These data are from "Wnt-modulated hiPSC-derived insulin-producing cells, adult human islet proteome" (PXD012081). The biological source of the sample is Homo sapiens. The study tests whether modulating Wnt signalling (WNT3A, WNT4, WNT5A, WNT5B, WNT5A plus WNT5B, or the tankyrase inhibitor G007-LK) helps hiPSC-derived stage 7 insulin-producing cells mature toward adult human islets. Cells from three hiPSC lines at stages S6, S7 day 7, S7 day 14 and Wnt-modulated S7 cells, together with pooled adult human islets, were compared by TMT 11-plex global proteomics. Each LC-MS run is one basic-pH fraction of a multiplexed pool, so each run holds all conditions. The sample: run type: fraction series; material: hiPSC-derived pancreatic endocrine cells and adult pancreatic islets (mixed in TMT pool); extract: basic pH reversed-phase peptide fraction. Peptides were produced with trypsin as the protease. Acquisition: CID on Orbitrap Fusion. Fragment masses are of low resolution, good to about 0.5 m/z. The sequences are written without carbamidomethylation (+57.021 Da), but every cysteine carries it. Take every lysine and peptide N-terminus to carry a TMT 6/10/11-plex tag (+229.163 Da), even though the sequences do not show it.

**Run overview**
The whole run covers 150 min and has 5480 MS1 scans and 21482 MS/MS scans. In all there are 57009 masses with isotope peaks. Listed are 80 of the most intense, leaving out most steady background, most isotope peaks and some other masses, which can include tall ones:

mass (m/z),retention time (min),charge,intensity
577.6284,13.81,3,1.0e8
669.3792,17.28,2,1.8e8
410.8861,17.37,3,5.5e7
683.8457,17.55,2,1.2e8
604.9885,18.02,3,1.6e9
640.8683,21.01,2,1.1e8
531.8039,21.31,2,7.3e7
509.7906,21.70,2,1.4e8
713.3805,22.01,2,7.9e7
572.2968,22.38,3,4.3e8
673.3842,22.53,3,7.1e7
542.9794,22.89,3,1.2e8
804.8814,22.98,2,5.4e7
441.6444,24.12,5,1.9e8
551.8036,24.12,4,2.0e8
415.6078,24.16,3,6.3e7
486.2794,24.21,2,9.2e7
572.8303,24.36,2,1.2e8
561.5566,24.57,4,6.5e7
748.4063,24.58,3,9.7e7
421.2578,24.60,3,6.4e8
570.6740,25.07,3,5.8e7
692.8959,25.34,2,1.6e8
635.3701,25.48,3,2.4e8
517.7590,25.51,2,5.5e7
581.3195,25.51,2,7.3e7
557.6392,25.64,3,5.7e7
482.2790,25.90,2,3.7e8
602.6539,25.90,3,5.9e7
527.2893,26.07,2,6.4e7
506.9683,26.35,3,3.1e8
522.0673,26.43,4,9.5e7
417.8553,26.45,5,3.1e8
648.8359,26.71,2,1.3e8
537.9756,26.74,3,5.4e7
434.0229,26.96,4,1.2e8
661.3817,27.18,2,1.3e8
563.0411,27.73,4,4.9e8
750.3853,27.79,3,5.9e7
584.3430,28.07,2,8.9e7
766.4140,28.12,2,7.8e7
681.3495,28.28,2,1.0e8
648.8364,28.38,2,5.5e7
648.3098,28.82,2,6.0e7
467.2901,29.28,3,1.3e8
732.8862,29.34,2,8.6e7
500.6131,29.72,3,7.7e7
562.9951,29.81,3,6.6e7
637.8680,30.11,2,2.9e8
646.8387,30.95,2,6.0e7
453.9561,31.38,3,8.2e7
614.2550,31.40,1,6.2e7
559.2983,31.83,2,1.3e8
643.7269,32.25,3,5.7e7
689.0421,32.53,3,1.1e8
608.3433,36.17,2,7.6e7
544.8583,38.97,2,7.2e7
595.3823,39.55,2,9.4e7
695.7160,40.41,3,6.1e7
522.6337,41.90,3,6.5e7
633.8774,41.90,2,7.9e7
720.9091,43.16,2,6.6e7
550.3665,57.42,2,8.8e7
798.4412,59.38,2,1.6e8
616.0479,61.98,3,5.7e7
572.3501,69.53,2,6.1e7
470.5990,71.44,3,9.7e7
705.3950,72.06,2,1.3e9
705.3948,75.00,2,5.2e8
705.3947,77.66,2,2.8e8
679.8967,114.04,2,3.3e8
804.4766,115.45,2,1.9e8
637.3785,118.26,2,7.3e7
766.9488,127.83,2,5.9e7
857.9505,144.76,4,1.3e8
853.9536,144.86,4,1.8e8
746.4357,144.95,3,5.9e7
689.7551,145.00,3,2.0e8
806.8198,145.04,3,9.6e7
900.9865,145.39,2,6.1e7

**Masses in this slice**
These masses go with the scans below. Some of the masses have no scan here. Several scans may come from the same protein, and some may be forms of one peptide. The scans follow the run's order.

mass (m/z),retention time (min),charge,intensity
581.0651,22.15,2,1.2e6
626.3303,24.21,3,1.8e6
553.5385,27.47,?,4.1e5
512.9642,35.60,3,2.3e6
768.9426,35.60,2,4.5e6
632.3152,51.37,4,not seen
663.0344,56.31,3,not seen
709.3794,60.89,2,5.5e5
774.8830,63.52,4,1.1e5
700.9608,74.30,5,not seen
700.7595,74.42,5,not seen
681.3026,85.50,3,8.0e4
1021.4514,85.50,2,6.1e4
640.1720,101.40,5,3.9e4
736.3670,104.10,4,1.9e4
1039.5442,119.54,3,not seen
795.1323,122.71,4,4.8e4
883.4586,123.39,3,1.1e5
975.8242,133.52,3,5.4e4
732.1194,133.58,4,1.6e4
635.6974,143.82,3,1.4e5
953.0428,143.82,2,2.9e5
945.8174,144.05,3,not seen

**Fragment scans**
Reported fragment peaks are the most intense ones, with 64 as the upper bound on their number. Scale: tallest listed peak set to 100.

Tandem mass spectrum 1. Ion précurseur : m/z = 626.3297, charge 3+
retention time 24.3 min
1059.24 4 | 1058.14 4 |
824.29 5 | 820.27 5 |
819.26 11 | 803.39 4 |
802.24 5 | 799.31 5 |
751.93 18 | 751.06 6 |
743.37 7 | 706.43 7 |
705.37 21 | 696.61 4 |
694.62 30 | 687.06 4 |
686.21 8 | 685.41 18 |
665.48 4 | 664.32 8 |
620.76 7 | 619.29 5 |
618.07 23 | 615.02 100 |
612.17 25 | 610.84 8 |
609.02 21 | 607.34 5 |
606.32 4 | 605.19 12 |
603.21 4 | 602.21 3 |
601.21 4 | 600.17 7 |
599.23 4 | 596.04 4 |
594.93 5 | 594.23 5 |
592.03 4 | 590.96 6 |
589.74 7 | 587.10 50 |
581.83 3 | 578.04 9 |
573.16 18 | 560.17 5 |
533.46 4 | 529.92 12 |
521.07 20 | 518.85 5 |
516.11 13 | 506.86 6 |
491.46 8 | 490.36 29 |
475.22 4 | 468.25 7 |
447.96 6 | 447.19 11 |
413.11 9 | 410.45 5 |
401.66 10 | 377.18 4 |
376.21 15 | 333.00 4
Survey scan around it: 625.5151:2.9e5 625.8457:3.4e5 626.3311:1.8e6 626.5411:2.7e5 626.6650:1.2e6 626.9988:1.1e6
Rank 1: HTPVCSFNSQNK
Conf.: 99%
Annotated peaks:
376.21  y1
377.18  y1 M+1
413.11  b5²⁺
447.19  b6-H2O²⁺
468.25  b2
490.36  y2
491.46  y2 M+1
529.92  b7²⁺
587.10  b8²⁺
607.34  y8²⁺
618.07  y3
664.32  b4
665.48  b4 M+1
685.41  b10-H2O²⁺
694.62  b10²⁺
705.37  y4
706.43  y4 M+1
819.26  y5
820.27  y5 M+1
824.29  b5

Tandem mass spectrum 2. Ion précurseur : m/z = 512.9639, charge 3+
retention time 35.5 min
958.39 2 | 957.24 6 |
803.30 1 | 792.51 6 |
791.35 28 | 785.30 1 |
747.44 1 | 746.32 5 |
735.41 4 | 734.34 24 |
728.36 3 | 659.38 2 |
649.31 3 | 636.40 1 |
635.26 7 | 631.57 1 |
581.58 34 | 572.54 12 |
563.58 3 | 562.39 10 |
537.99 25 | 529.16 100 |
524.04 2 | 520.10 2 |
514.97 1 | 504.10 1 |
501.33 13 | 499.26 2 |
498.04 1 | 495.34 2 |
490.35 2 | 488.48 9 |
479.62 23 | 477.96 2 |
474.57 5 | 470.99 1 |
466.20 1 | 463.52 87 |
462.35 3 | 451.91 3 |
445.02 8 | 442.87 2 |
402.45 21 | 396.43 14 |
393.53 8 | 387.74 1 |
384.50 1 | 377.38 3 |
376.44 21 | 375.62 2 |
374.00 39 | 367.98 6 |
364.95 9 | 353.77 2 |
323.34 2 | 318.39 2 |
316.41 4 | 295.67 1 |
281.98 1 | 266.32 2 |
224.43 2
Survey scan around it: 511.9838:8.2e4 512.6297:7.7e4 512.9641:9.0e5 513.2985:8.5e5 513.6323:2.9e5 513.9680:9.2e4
Rank 1: QYNVGPSVSK
Conf.: 99%
Annotated peaks:
364.95  y5-H2O²⁺
374.00  y5²⁺
376.44  y1
377.38  y1 M+1
393.53  y6-H2O²⁺ or y6-NH3²⁺
396.43  b5²⁺
402.45  y6²⁺
445.02  b6²⁺
451.91  y7²⁺
463.52  y2
479.62  b7-H2O²⁺ or b7-NH3²⁺
488.48  b7²⁺
529.16  b8-H2O²⁺
537.99  b8²⁺
562.39  y3
563.58  y3 M+1
572.54  b9-H2O²⁺
581.58  b9²⁺
635.26  b3
636.40  b3 M+1
649.31  y4
728.36  y5-H2O
734.34  b4
735.41  b4 M+1
746.32  y5
747.44  y5 M+1
791.35  b5
792.51  b5 M+1

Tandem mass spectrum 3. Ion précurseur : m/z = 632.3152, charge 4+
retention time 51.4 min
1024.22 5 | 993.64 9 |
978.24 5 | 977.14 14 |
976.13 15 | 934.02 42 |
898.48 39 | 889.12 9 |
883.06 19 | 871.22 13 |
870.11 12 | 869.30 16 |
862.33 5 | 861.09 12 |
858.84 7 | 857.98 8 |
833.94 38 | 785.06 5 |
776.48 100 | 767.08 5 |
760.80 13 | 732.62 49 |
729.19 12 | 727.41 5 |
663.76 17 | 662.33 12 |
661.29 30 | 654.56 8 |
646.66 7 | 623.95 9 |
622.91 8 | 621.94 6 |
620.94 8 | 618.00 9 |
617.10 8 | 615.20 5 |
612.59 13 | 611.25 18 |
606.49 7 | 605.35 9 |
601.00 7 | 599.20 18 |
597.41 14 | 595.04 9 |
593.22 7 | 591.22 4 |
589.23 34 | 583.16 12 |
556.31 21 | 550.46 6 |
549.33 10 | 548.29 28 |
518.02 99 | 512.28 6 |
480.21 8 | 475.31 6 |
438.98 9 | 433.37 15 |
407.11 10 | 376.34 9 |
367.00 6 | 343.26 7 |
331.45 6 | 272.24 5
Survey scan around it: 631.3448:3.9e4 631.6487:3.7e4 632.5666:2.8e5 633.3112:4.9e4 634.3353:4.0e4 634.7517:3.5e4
Rank 1: SCALAEDPQELRDGFQHPAR
Conf.: 99%
Annotated peaks:
343.26  y3
480.21  y4
518.02  y13³⁺
548.29  b3
549.33  b3 M+1
591.22  y5-NH3
599.20  y15³⁺ or y10²⁺
622.91  y16³⁺
661.29  b4
662.33  b4 M+1
663.76  y11²⁺
727.41  y12²⁺
732.62  b5
857.98  b13²⁺
1024.22  b16²⁺

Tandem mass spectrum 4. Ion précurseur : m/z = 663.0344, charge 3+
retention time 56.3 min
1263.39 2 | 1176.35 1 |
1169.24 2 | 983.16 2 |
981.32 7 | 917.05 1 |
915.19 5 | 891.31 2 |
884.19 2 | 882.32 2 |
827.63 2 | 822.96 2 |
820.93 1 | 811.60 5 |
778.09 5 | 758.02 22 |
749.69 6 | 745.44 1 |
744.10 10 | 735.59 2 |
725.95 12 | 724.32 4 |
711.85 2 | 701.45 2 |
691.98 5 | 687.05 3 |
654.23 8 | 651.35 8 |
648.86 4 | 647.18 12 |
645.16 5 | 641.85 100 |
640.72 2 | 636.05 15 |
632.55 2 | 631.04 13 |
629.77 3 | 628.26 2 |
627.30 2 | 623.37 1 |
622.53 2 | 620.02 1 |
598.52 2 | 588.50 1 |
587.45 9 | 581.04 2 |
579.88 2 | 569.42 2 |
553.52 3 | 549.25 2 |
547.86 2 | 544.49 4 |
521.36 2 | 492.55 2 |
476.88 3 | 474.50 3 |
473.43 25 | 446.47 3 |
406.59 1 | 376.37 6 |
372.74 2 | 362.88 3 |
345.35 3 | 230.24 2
Rank 1: LCAGIM[Oxidation]ITASHNPK
Conf.: 99%
Annotated peaks:
362.88  y4²⁺
376.37  y1
473.43  y2
474.50  y2 M+1
544.49  b8-H2O²⁺
553.52  b8²⁺
587.45  y3
588.50  y3 M+1
632.55  b10²⁺
691.98  b11-H2O²⁺
724.32  y4
758.02  b12²⁺
811.60  y5

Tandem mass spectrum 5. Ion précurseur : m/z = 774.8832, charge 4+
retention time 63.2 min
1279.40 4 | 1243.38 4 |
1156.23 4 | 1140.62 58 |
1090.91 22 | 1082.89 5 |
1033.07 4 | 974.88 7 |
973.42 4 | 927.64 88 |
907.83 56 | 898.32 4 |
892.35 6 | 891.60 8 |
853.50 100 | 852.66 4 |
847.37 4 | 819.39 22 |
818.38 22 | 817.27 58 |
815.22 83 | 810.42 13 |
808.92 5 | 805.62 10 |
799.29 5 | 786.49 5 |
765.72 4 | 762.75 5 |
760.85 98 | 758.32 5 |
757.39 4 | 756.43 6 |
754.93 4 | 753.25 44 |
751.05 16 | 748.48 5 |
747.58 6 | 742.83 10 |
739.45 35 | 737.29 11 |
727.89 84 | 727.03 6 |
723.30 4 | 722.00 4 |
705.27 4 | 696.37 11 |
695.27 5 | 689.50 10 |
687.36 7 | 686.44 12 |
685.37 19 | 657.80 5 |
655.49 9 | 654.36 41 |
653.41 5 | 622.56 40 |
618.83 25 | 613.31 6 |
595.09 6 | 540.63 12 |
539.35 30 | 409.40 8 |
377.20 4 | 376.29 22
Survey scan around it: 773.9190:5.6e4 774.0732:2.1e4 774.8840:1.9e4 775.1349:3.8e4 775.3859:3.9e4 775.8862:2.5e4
Rank 1: KRDQEEEMDYAPDDVYDYK
Conf.: 99%
Annotated peaks:
376.29  y1
377.20  y1 M+1
409.40  y4²⁺
539.35  y2
540.63  b9³⁺
618.83  b11³⁺
622.56  y8²⁺ or b6²⁺
654.36  y3
655.49  y3 M+1
657.80  y9²⁺
689.50  b13³⁺
727.89  b14³⁺
739.45  y10²⁺
753.25  b8²⁺
760.85  b15³⁺
810.42  b9²⁺
815.22  b16³⁺
817.27  y4
818.38  y4 M+1
853.50  b17³⁺ or y12-H2O²⁺
907.83  b18³⁺
927.64  b11²⁺
1090.91  b14²⁺
1140.62  b15²⁺

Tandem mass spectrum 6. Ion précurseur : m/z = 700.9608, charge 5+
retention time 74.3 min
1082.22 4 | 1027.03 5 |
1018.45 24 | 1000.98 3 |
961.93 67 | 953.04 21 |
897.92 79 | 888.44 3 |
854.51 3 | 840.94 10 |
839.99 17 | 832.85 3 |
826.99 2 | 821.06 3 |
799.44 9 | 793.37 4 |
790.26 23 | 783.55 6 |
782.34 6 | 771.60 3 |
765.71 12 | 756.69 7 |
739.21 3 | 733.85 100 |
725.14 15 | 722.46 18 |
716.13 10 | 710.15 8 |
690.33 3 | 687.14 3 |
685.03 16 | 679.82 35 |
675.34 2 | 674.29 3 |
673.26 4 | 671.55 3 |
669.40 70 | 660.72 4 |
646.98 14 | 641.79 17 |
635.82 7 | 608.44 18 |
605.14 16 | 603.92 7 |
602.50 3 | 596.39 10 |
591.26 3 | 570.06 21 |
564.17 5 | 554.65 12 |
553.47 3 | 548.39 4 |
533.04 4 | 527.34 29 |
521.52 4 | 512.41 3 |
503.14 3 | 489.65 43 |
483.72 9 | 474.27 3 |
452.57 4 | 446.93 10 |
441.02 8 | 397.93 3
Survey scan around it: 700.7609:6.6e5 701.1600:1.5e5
Rank 1: R[Deamidated]PVHGESDTEQLQDDDIETTKVEMLR
Conf.: 50%
Also possible: RPVHGESDTEQ[Deamidated]LQDDDIETTKVEMLR [25%]; RPVHGESDTEQLQDDDIETTKVEMLR isolated at M+1 [10%]; RPVHGESDTEQLQ[Deamidated]DDDIETTKVEMLR [10%]
Annotated peaks (top candidate):
548.39  y4
554.65  b8²⁺
570.06  b13³⁺
608.44  b14³⁺
646.98  b15³⁺
685.03  b16³⁺
725.14  y10²⁺ or b11-H2O²⁺
733.85  b11²⁺
765.71  b18³⁺
790.26  b12²⁺
799.44  b19³⁺
839.99  y12²⁺
854.51  b13²⁺
897.92  y13²⁺
961.93  y14²⁺
1027.03  b16²⁺
1082.22  y16²⁺

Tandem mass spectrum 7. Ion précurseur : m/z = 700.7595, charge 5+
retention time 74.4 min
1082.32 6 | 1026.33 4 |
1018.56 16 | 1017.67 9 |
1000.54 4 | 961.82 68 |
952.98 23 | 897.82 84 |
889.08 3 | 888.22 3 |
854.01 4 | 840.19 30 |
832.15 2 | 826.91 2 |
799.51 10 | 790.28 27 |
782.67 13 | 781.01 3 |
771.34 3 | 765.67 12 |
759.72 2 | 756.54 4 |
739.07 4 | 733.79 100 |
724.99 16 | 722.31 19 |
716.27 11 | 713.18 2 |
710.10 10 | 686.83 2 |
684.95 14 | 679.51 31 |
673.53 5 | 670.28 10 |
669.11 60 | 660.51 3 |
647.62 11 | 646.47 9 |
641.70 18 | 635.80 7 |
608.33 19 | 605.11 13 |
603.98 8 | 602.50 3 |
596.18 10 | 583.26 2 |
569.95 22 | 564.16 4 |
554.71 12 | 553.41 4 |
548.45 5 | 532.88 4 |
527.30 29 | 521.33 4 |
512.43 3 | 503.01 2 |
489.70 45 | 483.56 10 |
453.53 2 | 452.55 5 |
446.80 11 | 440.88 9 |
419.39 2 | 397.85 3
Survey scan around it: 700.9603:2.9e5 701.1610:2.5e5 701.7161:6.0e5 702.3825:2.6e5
Rank 1: RPVHGESDTEQLQDDDIETTKVEMLR
Conf.: 99%
Annotated peaks:
419.39  y3
548.45  y4
569.95  b13³⁺
605.11  b9²⁺
608.33  b14³⁺
641.70  y14³⁺
646.47  b15³⁺
679.51  y15³⁺
684.95  b16³⁺
733.79  b11²⁺
765.67  b18³⁺
782.67  y11²⁺
790.28  b12²⁺
840.19  y12²⁺
854.01  b13²⁺
897.82  y13²⁺
961.82  y14²⁺

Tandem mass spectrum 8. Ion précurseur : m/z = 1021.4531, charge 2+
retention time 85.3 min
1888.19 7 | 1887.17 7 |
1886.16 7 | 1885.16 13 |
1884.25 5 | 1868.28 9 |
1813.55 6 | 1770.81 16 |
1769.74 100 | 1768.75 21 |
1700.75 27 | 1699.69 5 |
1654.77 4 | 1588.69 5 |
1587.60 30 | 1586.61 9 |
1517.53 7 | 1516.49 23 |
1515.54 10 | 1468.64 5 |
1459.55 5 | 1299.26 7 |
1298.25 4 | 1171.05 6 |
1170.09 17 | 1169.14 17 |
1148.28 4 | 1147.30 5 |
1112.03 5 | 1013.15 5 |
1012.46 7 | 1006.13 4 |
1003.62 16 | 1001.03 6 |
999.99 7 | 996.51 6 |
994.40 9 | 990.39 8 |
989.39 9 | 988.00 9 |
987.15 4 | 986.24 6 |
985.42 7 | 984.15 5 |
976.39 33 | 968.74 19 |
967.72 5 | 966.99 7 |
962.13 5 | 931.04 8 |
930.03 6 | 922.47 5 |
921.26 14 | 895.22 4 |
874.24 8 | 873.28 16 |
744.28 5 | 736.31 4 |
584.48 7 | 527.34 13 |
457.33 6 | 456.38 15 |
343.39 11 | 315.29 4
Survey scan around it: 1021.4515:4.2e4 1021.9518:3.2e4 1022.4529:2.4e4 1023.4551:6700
Rank 1: LLAGCEGGCCCWDVR
Conf.: 99%
Annotated peaks:
315.29  a1
343.39  b1
456.38  b2
457.33  b2 M+1
527.34  b3
584.48  b4
744.28  b5
873.28  b6
874.24  b6 M+1
895.22  y6
1012.46  precursor-H2O²⁺
1515.54  y12
1586.61  y13
1699.69  y14
1768.75  b13

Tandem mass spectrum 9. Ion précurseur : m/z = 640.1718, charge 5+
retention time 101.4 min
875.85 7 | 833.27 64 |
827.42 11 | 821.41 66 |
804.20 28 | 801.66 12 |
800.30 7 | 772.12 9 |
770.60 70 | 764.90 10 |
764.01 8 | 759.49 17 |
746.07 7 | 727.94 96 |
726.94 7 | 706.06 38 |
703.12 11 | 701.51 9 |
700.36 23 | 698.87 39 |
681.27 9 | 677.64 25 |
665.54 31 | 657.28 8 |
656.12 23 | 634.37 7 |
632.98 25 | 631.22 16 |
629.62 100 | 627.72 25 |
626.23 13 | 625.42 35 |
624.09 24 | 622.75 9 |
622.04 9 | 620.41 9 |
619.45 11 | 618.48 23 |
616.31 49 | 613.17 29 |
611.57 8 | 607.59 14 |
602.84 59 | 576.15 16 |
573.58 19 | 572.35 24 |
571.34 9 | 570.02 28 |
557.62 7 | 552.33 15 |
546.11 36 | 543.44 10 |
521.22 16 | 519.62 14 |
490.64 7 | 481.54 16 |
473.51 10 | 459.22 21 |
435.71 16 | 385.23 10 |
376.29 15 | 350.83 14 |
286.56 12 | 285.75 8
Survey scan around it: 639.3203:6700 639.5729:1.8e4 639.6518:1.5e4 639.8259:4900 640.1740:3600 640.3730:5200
Rank 1: SAALQSTQSQEEFKLEDLKK
Conf.: 99%
Annotated peaks:
376.29  y1
459.22  b3
572.35  b4
616.31  b10²⁺
698.87  y11³⁺
700.36  b5
701.51  b5 M+1
727.94  y12³⁺
770.60  y13³⁺
833.27  y15³⁺
875.85  y16³⁺

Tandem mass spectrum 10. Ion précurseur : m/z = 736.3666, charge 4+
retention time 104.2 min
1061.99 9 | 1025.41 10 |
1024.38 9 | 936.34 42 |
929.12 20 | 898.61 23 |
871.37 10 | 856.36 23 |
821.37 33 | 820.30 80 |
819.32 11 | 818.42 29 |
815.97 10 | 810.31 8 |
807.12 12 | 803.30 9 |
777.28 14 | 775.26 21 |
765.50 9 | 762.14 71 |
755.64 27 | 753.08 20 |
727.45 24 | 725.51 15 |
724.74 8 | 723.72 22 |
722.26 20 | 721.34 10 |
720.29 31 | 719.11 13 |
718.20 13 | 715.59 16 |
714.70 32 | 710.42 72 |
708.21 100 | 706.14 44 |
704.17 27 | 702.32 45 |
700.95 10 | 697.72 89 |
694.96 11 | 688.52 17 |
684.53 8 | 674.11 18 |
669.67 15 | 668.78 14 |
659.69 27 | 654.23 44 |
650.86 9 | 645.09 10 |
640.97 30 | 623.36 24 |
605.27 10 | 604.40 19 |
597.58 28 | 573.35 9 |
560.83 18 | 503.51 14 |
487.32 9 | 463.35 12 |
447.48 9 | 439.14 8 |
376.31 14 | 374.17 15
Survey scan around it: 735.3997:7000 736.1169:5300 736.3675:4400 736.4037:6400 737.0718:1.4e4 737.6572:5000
Rank 1: YQ[Deamidated]ADIPEM[Oxidation]LLEGESDEREQSK
Conf.: 60%
Also possible: YQADIPEM[Oxidation]LLEGESDEREQSK isolated at M+1 [30%]
Annotated peaks (top candidate):
376.31  y1
439.14  y5²⁺
463.35  y2
604.40  y8²⁺
697.72  y10²⁺
708.21  b4
720.29  y4
721.34  y4 M+1
762.14  y11²⁺
775.26  b11²⁺
803.30  b5-H2O
818.42  y12²⁺

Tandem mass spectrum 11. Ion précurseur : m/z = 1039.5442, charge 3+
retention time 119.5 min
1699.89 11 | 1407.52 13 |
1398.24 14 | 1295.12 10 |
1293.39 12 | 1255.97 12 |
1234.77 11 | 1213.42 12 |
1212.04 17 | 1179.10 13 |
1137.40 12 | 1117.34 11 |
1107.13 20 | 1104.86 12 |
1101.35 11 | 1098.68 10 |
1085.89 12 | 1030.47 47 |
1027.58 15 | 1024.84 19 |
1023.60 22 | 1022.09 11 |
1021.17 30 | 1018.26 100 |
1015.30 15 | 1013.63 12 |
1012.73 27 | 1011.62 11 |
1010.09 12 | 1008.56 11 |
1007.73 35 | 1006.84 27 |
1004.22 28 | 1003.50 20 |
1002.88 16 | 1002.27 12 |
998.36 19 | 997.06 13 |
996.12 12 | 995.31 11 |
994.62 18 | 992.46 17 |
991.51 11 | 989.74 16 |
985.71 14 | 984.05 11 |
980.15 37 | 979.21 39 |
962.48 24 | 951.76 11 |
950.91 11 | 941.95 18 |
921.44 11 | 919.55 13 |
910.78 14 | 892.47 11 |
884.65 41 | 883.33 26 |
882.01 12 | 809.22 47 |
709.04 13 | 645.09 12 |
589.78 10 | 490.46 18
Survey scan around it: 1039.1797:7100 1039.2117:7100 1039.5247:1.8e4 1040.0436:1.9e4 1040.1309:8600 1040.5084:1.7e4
Rank 1: IGQELLFPPQENVQDAGAPGGHTQNLR isolated at M+1
Conf.: 60%
Annotated peaks:
589.78  y12²⁺
882.01  y8 or y17²⁺
883.33  b6
979.21  y9
995.31  y19²⁺
1030.47  b7
1117.34  b19²⁺ or y21²⁺
1293.39  y13

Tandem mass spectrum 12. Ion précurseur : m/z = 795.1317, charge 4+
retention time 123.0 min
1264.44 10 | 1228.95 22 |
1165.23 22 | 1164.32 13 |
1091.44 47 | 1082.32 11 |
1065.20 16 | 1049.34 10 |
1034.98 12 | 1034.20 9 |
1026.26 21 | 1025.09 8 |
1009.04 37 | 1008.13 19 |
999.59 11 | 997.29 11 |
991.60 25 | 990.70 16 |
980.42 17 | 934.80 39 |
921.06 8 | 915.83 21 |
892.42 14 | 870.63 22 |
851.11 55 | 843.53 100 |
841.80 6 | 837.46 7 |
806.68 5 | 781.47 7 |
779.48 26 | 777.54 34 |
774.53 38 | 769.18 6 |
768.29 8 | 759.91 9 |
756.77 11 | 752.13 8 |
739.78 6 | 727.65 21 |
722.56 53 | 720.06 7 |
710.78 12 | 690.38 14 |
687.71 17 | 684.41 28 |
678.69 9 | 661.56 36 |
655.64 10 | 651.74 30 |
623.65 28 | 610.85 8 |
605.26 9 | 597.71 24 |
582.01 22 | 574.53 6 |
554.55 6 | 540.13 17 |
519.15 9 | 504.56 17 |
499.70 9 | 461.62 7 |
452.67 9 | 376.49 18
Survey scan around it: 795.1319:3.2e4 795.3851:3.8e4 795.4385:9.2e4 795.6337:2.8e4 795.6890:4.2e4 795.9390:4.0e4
Rank 1: NTEISFQLGEEFDETTADDRNCK
Conf.: 99%
Annotated peaks:
376.49  y1
554.55  y7²⁺
574.53  b3
720.06  y10²⁺
739.78  b11²⁺
768.29  y11-H2O²⁺
774.53  b5
777.54  y11²⁺
806.68  y4
841.80  y12-H2O²⁺
851.11  y12²⁺
870.63  b13²⁺
915.83  y13²⁺
934.80  b14²⁺
980.42  y14²⁺
1065.20  y16²⁺
1264.44  b20²⁺

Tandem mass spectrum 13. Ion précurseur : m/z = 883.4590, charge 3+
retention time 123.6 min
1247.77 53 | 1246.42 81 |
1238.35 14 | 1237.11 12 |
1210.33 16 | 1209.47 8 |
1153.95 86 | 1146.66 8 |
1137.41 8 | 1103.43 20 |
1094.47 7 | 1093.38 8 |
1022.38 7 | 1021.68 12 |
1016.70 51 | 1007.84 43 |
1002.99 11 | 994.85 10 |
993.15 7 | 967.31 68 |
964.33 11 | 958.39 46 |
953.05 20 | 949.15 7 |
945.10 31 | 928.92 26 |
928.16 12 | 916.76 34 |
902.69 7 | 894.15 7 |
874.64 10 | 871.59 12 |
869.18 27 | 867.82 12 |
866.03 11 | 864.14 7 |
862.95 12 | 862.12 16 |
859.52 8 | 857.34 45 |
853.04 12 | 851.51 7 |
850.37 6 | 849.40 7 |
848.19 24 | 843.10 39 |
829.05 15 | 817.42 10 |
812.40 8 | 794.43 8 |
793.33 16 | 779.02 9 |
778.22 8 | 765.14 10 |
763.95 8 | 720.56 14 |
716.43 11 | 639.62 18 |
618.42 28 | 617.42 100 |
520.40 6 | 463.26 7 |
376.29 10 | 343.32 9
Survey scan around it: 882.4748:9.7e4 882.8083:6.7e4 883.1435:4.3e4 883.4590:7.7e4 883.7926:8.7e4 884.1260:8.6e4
Rank 1: none found

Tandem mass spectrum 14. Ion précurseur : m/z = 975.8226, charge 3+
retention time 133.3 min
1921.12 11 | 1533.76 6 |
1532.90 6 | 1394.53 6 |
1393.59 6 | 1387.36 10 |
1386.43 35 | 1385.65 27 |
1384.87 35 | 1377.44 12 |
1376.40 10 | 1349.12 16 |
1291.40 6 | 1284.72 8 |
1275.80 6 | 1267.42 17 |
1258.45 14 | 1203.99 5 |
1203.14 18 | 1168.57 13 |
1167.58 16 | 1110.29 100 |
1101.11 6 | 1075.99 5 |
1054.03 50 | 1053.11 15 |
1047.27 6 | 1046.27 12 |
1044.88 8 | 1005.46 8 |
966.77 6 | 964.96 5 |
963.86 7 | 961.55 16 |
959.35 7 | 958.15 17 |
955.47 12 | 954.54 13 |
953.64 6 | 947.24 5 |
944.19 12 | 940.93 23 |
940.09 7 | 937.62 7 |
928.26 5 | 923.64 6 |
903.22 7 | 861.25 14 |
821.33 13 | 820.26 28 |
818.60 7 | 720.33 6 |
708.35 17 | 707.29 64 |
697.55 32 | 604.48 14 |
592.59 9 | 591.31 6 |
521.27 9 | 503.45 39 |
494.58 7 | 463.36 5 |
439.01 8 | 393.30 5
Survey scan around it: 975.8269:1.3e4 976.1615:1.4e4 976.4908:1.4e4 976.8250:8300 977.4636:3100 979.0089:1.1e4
Rank 1: YQADIPEMLLEGESDEREQSK
Conf.: 99%
Annotated peaks:
393.30  b1
439.01  y5²⁺
463.36  y2
503.45  y6²⁺
521.27  b2
591.31  y3
604.48  y8²⁺
697.55  y10²⁺
707.29  b4
708.35  b4 M+1
720.33  y4
818.60  y12²⁺
820.26  b5
821.33  b5 M+1
940.93  y14²⁺
1005.46  y6
1101.11  y17-H2O²⁺
1110.29  y17²⁺
1167.58  y18²⁺
1203.14  y19²⁺
1258.45  y20-H2O²⁺ or y20-NH3²⁺
1267.42  y20²⁺
1275.80  b20²⁺
1393.59  y10
1394.53  y10 M+1
1532.90  b11
1533.76  b11 M+1
1921.12  b15

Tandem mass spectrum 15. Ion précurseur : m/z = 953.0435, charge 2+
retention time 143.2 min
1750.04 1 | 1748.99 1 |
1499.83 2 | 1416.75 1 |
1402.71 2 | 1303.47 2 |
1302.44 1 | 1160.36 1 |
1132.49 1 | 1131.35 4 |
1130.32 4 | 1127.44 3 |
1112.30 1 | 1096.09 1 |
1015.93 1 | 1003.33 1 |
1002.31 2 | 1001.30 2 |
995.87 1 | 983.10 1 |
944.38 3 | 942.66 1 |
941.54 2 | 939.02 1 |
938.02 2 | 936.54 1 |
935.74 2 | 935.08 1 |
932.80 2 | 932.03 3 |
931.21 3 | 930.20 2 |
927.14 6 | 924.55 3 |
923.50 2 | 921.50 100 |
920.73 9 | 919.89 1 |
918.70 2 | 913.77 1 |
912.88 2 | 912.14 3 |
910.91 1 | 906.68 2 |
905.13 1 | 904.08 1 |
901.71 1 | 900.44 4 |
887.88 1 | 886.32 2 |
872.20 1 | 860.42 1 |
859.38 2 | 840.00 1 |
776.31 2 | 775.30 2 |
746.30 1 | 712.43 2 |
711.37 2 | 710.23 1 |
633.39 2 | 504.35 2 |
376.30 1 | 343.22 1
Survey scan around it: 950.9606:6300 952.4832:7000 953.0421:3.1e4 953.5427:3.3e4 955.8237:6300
Rank 1: IM[Oxidation]LGDEAALLEQK
Conf.: 90%
Annotated peaks:
504.35  y2
633.39  y3
775.30  b5

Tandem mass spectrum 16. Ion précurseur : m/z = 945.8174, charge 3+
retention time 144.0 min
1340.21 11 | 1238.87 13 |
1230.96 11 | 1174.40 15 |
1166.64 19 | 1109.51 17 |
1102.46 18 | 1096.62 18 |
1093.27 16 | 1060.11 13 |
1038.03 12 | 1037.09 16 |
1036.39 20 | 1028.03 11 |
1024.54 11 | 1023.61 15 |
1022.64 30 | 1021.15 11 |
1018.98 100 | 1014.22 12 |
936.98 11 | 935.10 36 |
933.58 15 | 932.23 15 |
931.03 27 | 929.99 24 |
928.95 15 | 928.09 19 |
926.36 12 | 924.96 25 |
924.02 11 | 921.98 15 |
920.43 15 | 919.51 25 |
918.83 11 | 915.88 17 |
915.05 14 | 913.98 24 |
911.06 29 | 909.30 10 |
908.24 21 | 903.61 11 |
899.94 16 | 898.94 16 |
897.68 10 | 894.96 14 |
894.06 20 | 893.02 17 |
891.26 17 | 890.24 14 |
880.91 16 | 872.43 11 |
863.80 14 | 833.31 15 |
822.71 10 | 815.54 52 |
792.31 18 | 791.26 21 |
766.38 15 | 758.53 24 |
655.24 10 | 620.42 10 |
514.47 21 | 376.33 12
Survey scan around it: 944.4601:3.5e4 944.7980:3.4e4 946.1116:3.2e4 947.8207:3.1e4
Rank 1: LLGYDVHVLCDQTAQEMQEK
Conf.: 99%
Annotated peaks:
376.33  y1
514.47  b7²⁺
620.42  b9²⁺
791.26  b5
872.43  b13²⁺ or b6-H2O
908.24  b14²⁺
1022.64  y15²⁺
1230.96  b19²⁺

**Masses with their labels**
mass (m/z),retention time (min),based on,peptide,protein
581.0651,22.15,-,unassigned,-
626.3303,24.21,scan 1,HTPVCSFNSQNK,MCM3AP
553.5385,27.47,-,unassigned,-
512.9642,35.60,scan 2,QYNVGPSVSK,FN1
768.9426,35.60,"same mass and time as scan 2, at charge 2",QYNVGPSVSK,FN1
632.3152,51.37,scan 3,SCALAEDPQELRDGFQHPAR,CCAR1
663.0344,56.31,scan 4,LCAGIM[Oxidation]ITASHNPK,PGM2
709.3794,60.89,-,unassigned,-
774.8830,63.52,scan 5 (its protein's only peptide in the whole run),KRDQEEEMDYAPDDVYDYK,PAF1 (rests on one peptide)
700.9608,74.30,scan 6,R[Deamidated]PVHGESDTEQLQDDDIETTKVEMLR (modification uncertain),NUP85
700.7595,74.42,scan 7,RPVHGESDTEQLQDDDIETTKVEMLR,NUP85
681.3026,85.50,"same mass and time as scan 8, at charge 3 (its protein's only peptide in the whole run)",LLAGCEGGCCCWDVR,LRWD1 (rests on one peptide)
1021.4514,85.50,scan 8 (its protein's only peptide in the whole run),LLAGCEGGCCCWDVR,LRWD1 (rests on one peptide)
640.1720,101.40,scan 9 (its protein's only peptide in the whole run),SAALQSTQSQEEFKLEDLKK,AIDA (rests on one peptide)
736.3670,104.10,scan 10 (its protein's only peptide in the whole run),YQ[Deamidated]ADIPEM[Oxidation]LLEGESDEREQSK (modification uncertain),MTA3 (rests on one peptide)
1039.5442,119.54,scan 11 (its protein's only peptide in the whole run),IGQELLFPPQENVQDAGAPGGHTQNLR isolated at M+1 (uncertain),"PRRC2B, if the peptide is right (rests on one peptide)"
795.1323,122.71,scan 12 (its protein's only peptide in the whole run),NTEISFQLGEEFDETTADDRNCK,FABP7 (rests on one peptide)
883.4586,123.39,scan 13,unassigned,-
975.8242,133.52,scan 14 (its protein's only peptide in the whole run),YQADIPEMLLEGESDEREQSK,MTA3 (rests on one peptide)
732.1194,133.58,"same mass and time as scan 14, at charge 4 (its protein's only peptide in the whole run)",YQADIPEMLLEGESDEREQSK,MTA3 (rests on one peptide)
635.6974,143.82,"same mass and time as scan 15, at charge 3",IM[Oxidation]LGDEAALLEQK,NUP85
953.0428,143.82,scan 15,IM[Oxidation]LGDEAALLEQK,NUP85
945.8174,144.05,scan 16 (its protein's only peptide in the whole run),LLGYDVHVLCDQTAQEMQEK,CASP2 (rests on one peptide)

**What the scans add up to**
- Scans 6, 7 and 15: 2 peptides of Nuclear pore complex protein Nup85 (NUP85, Q9BW27). These scans cover residues 286-298 and 611-636 of its 656 residues.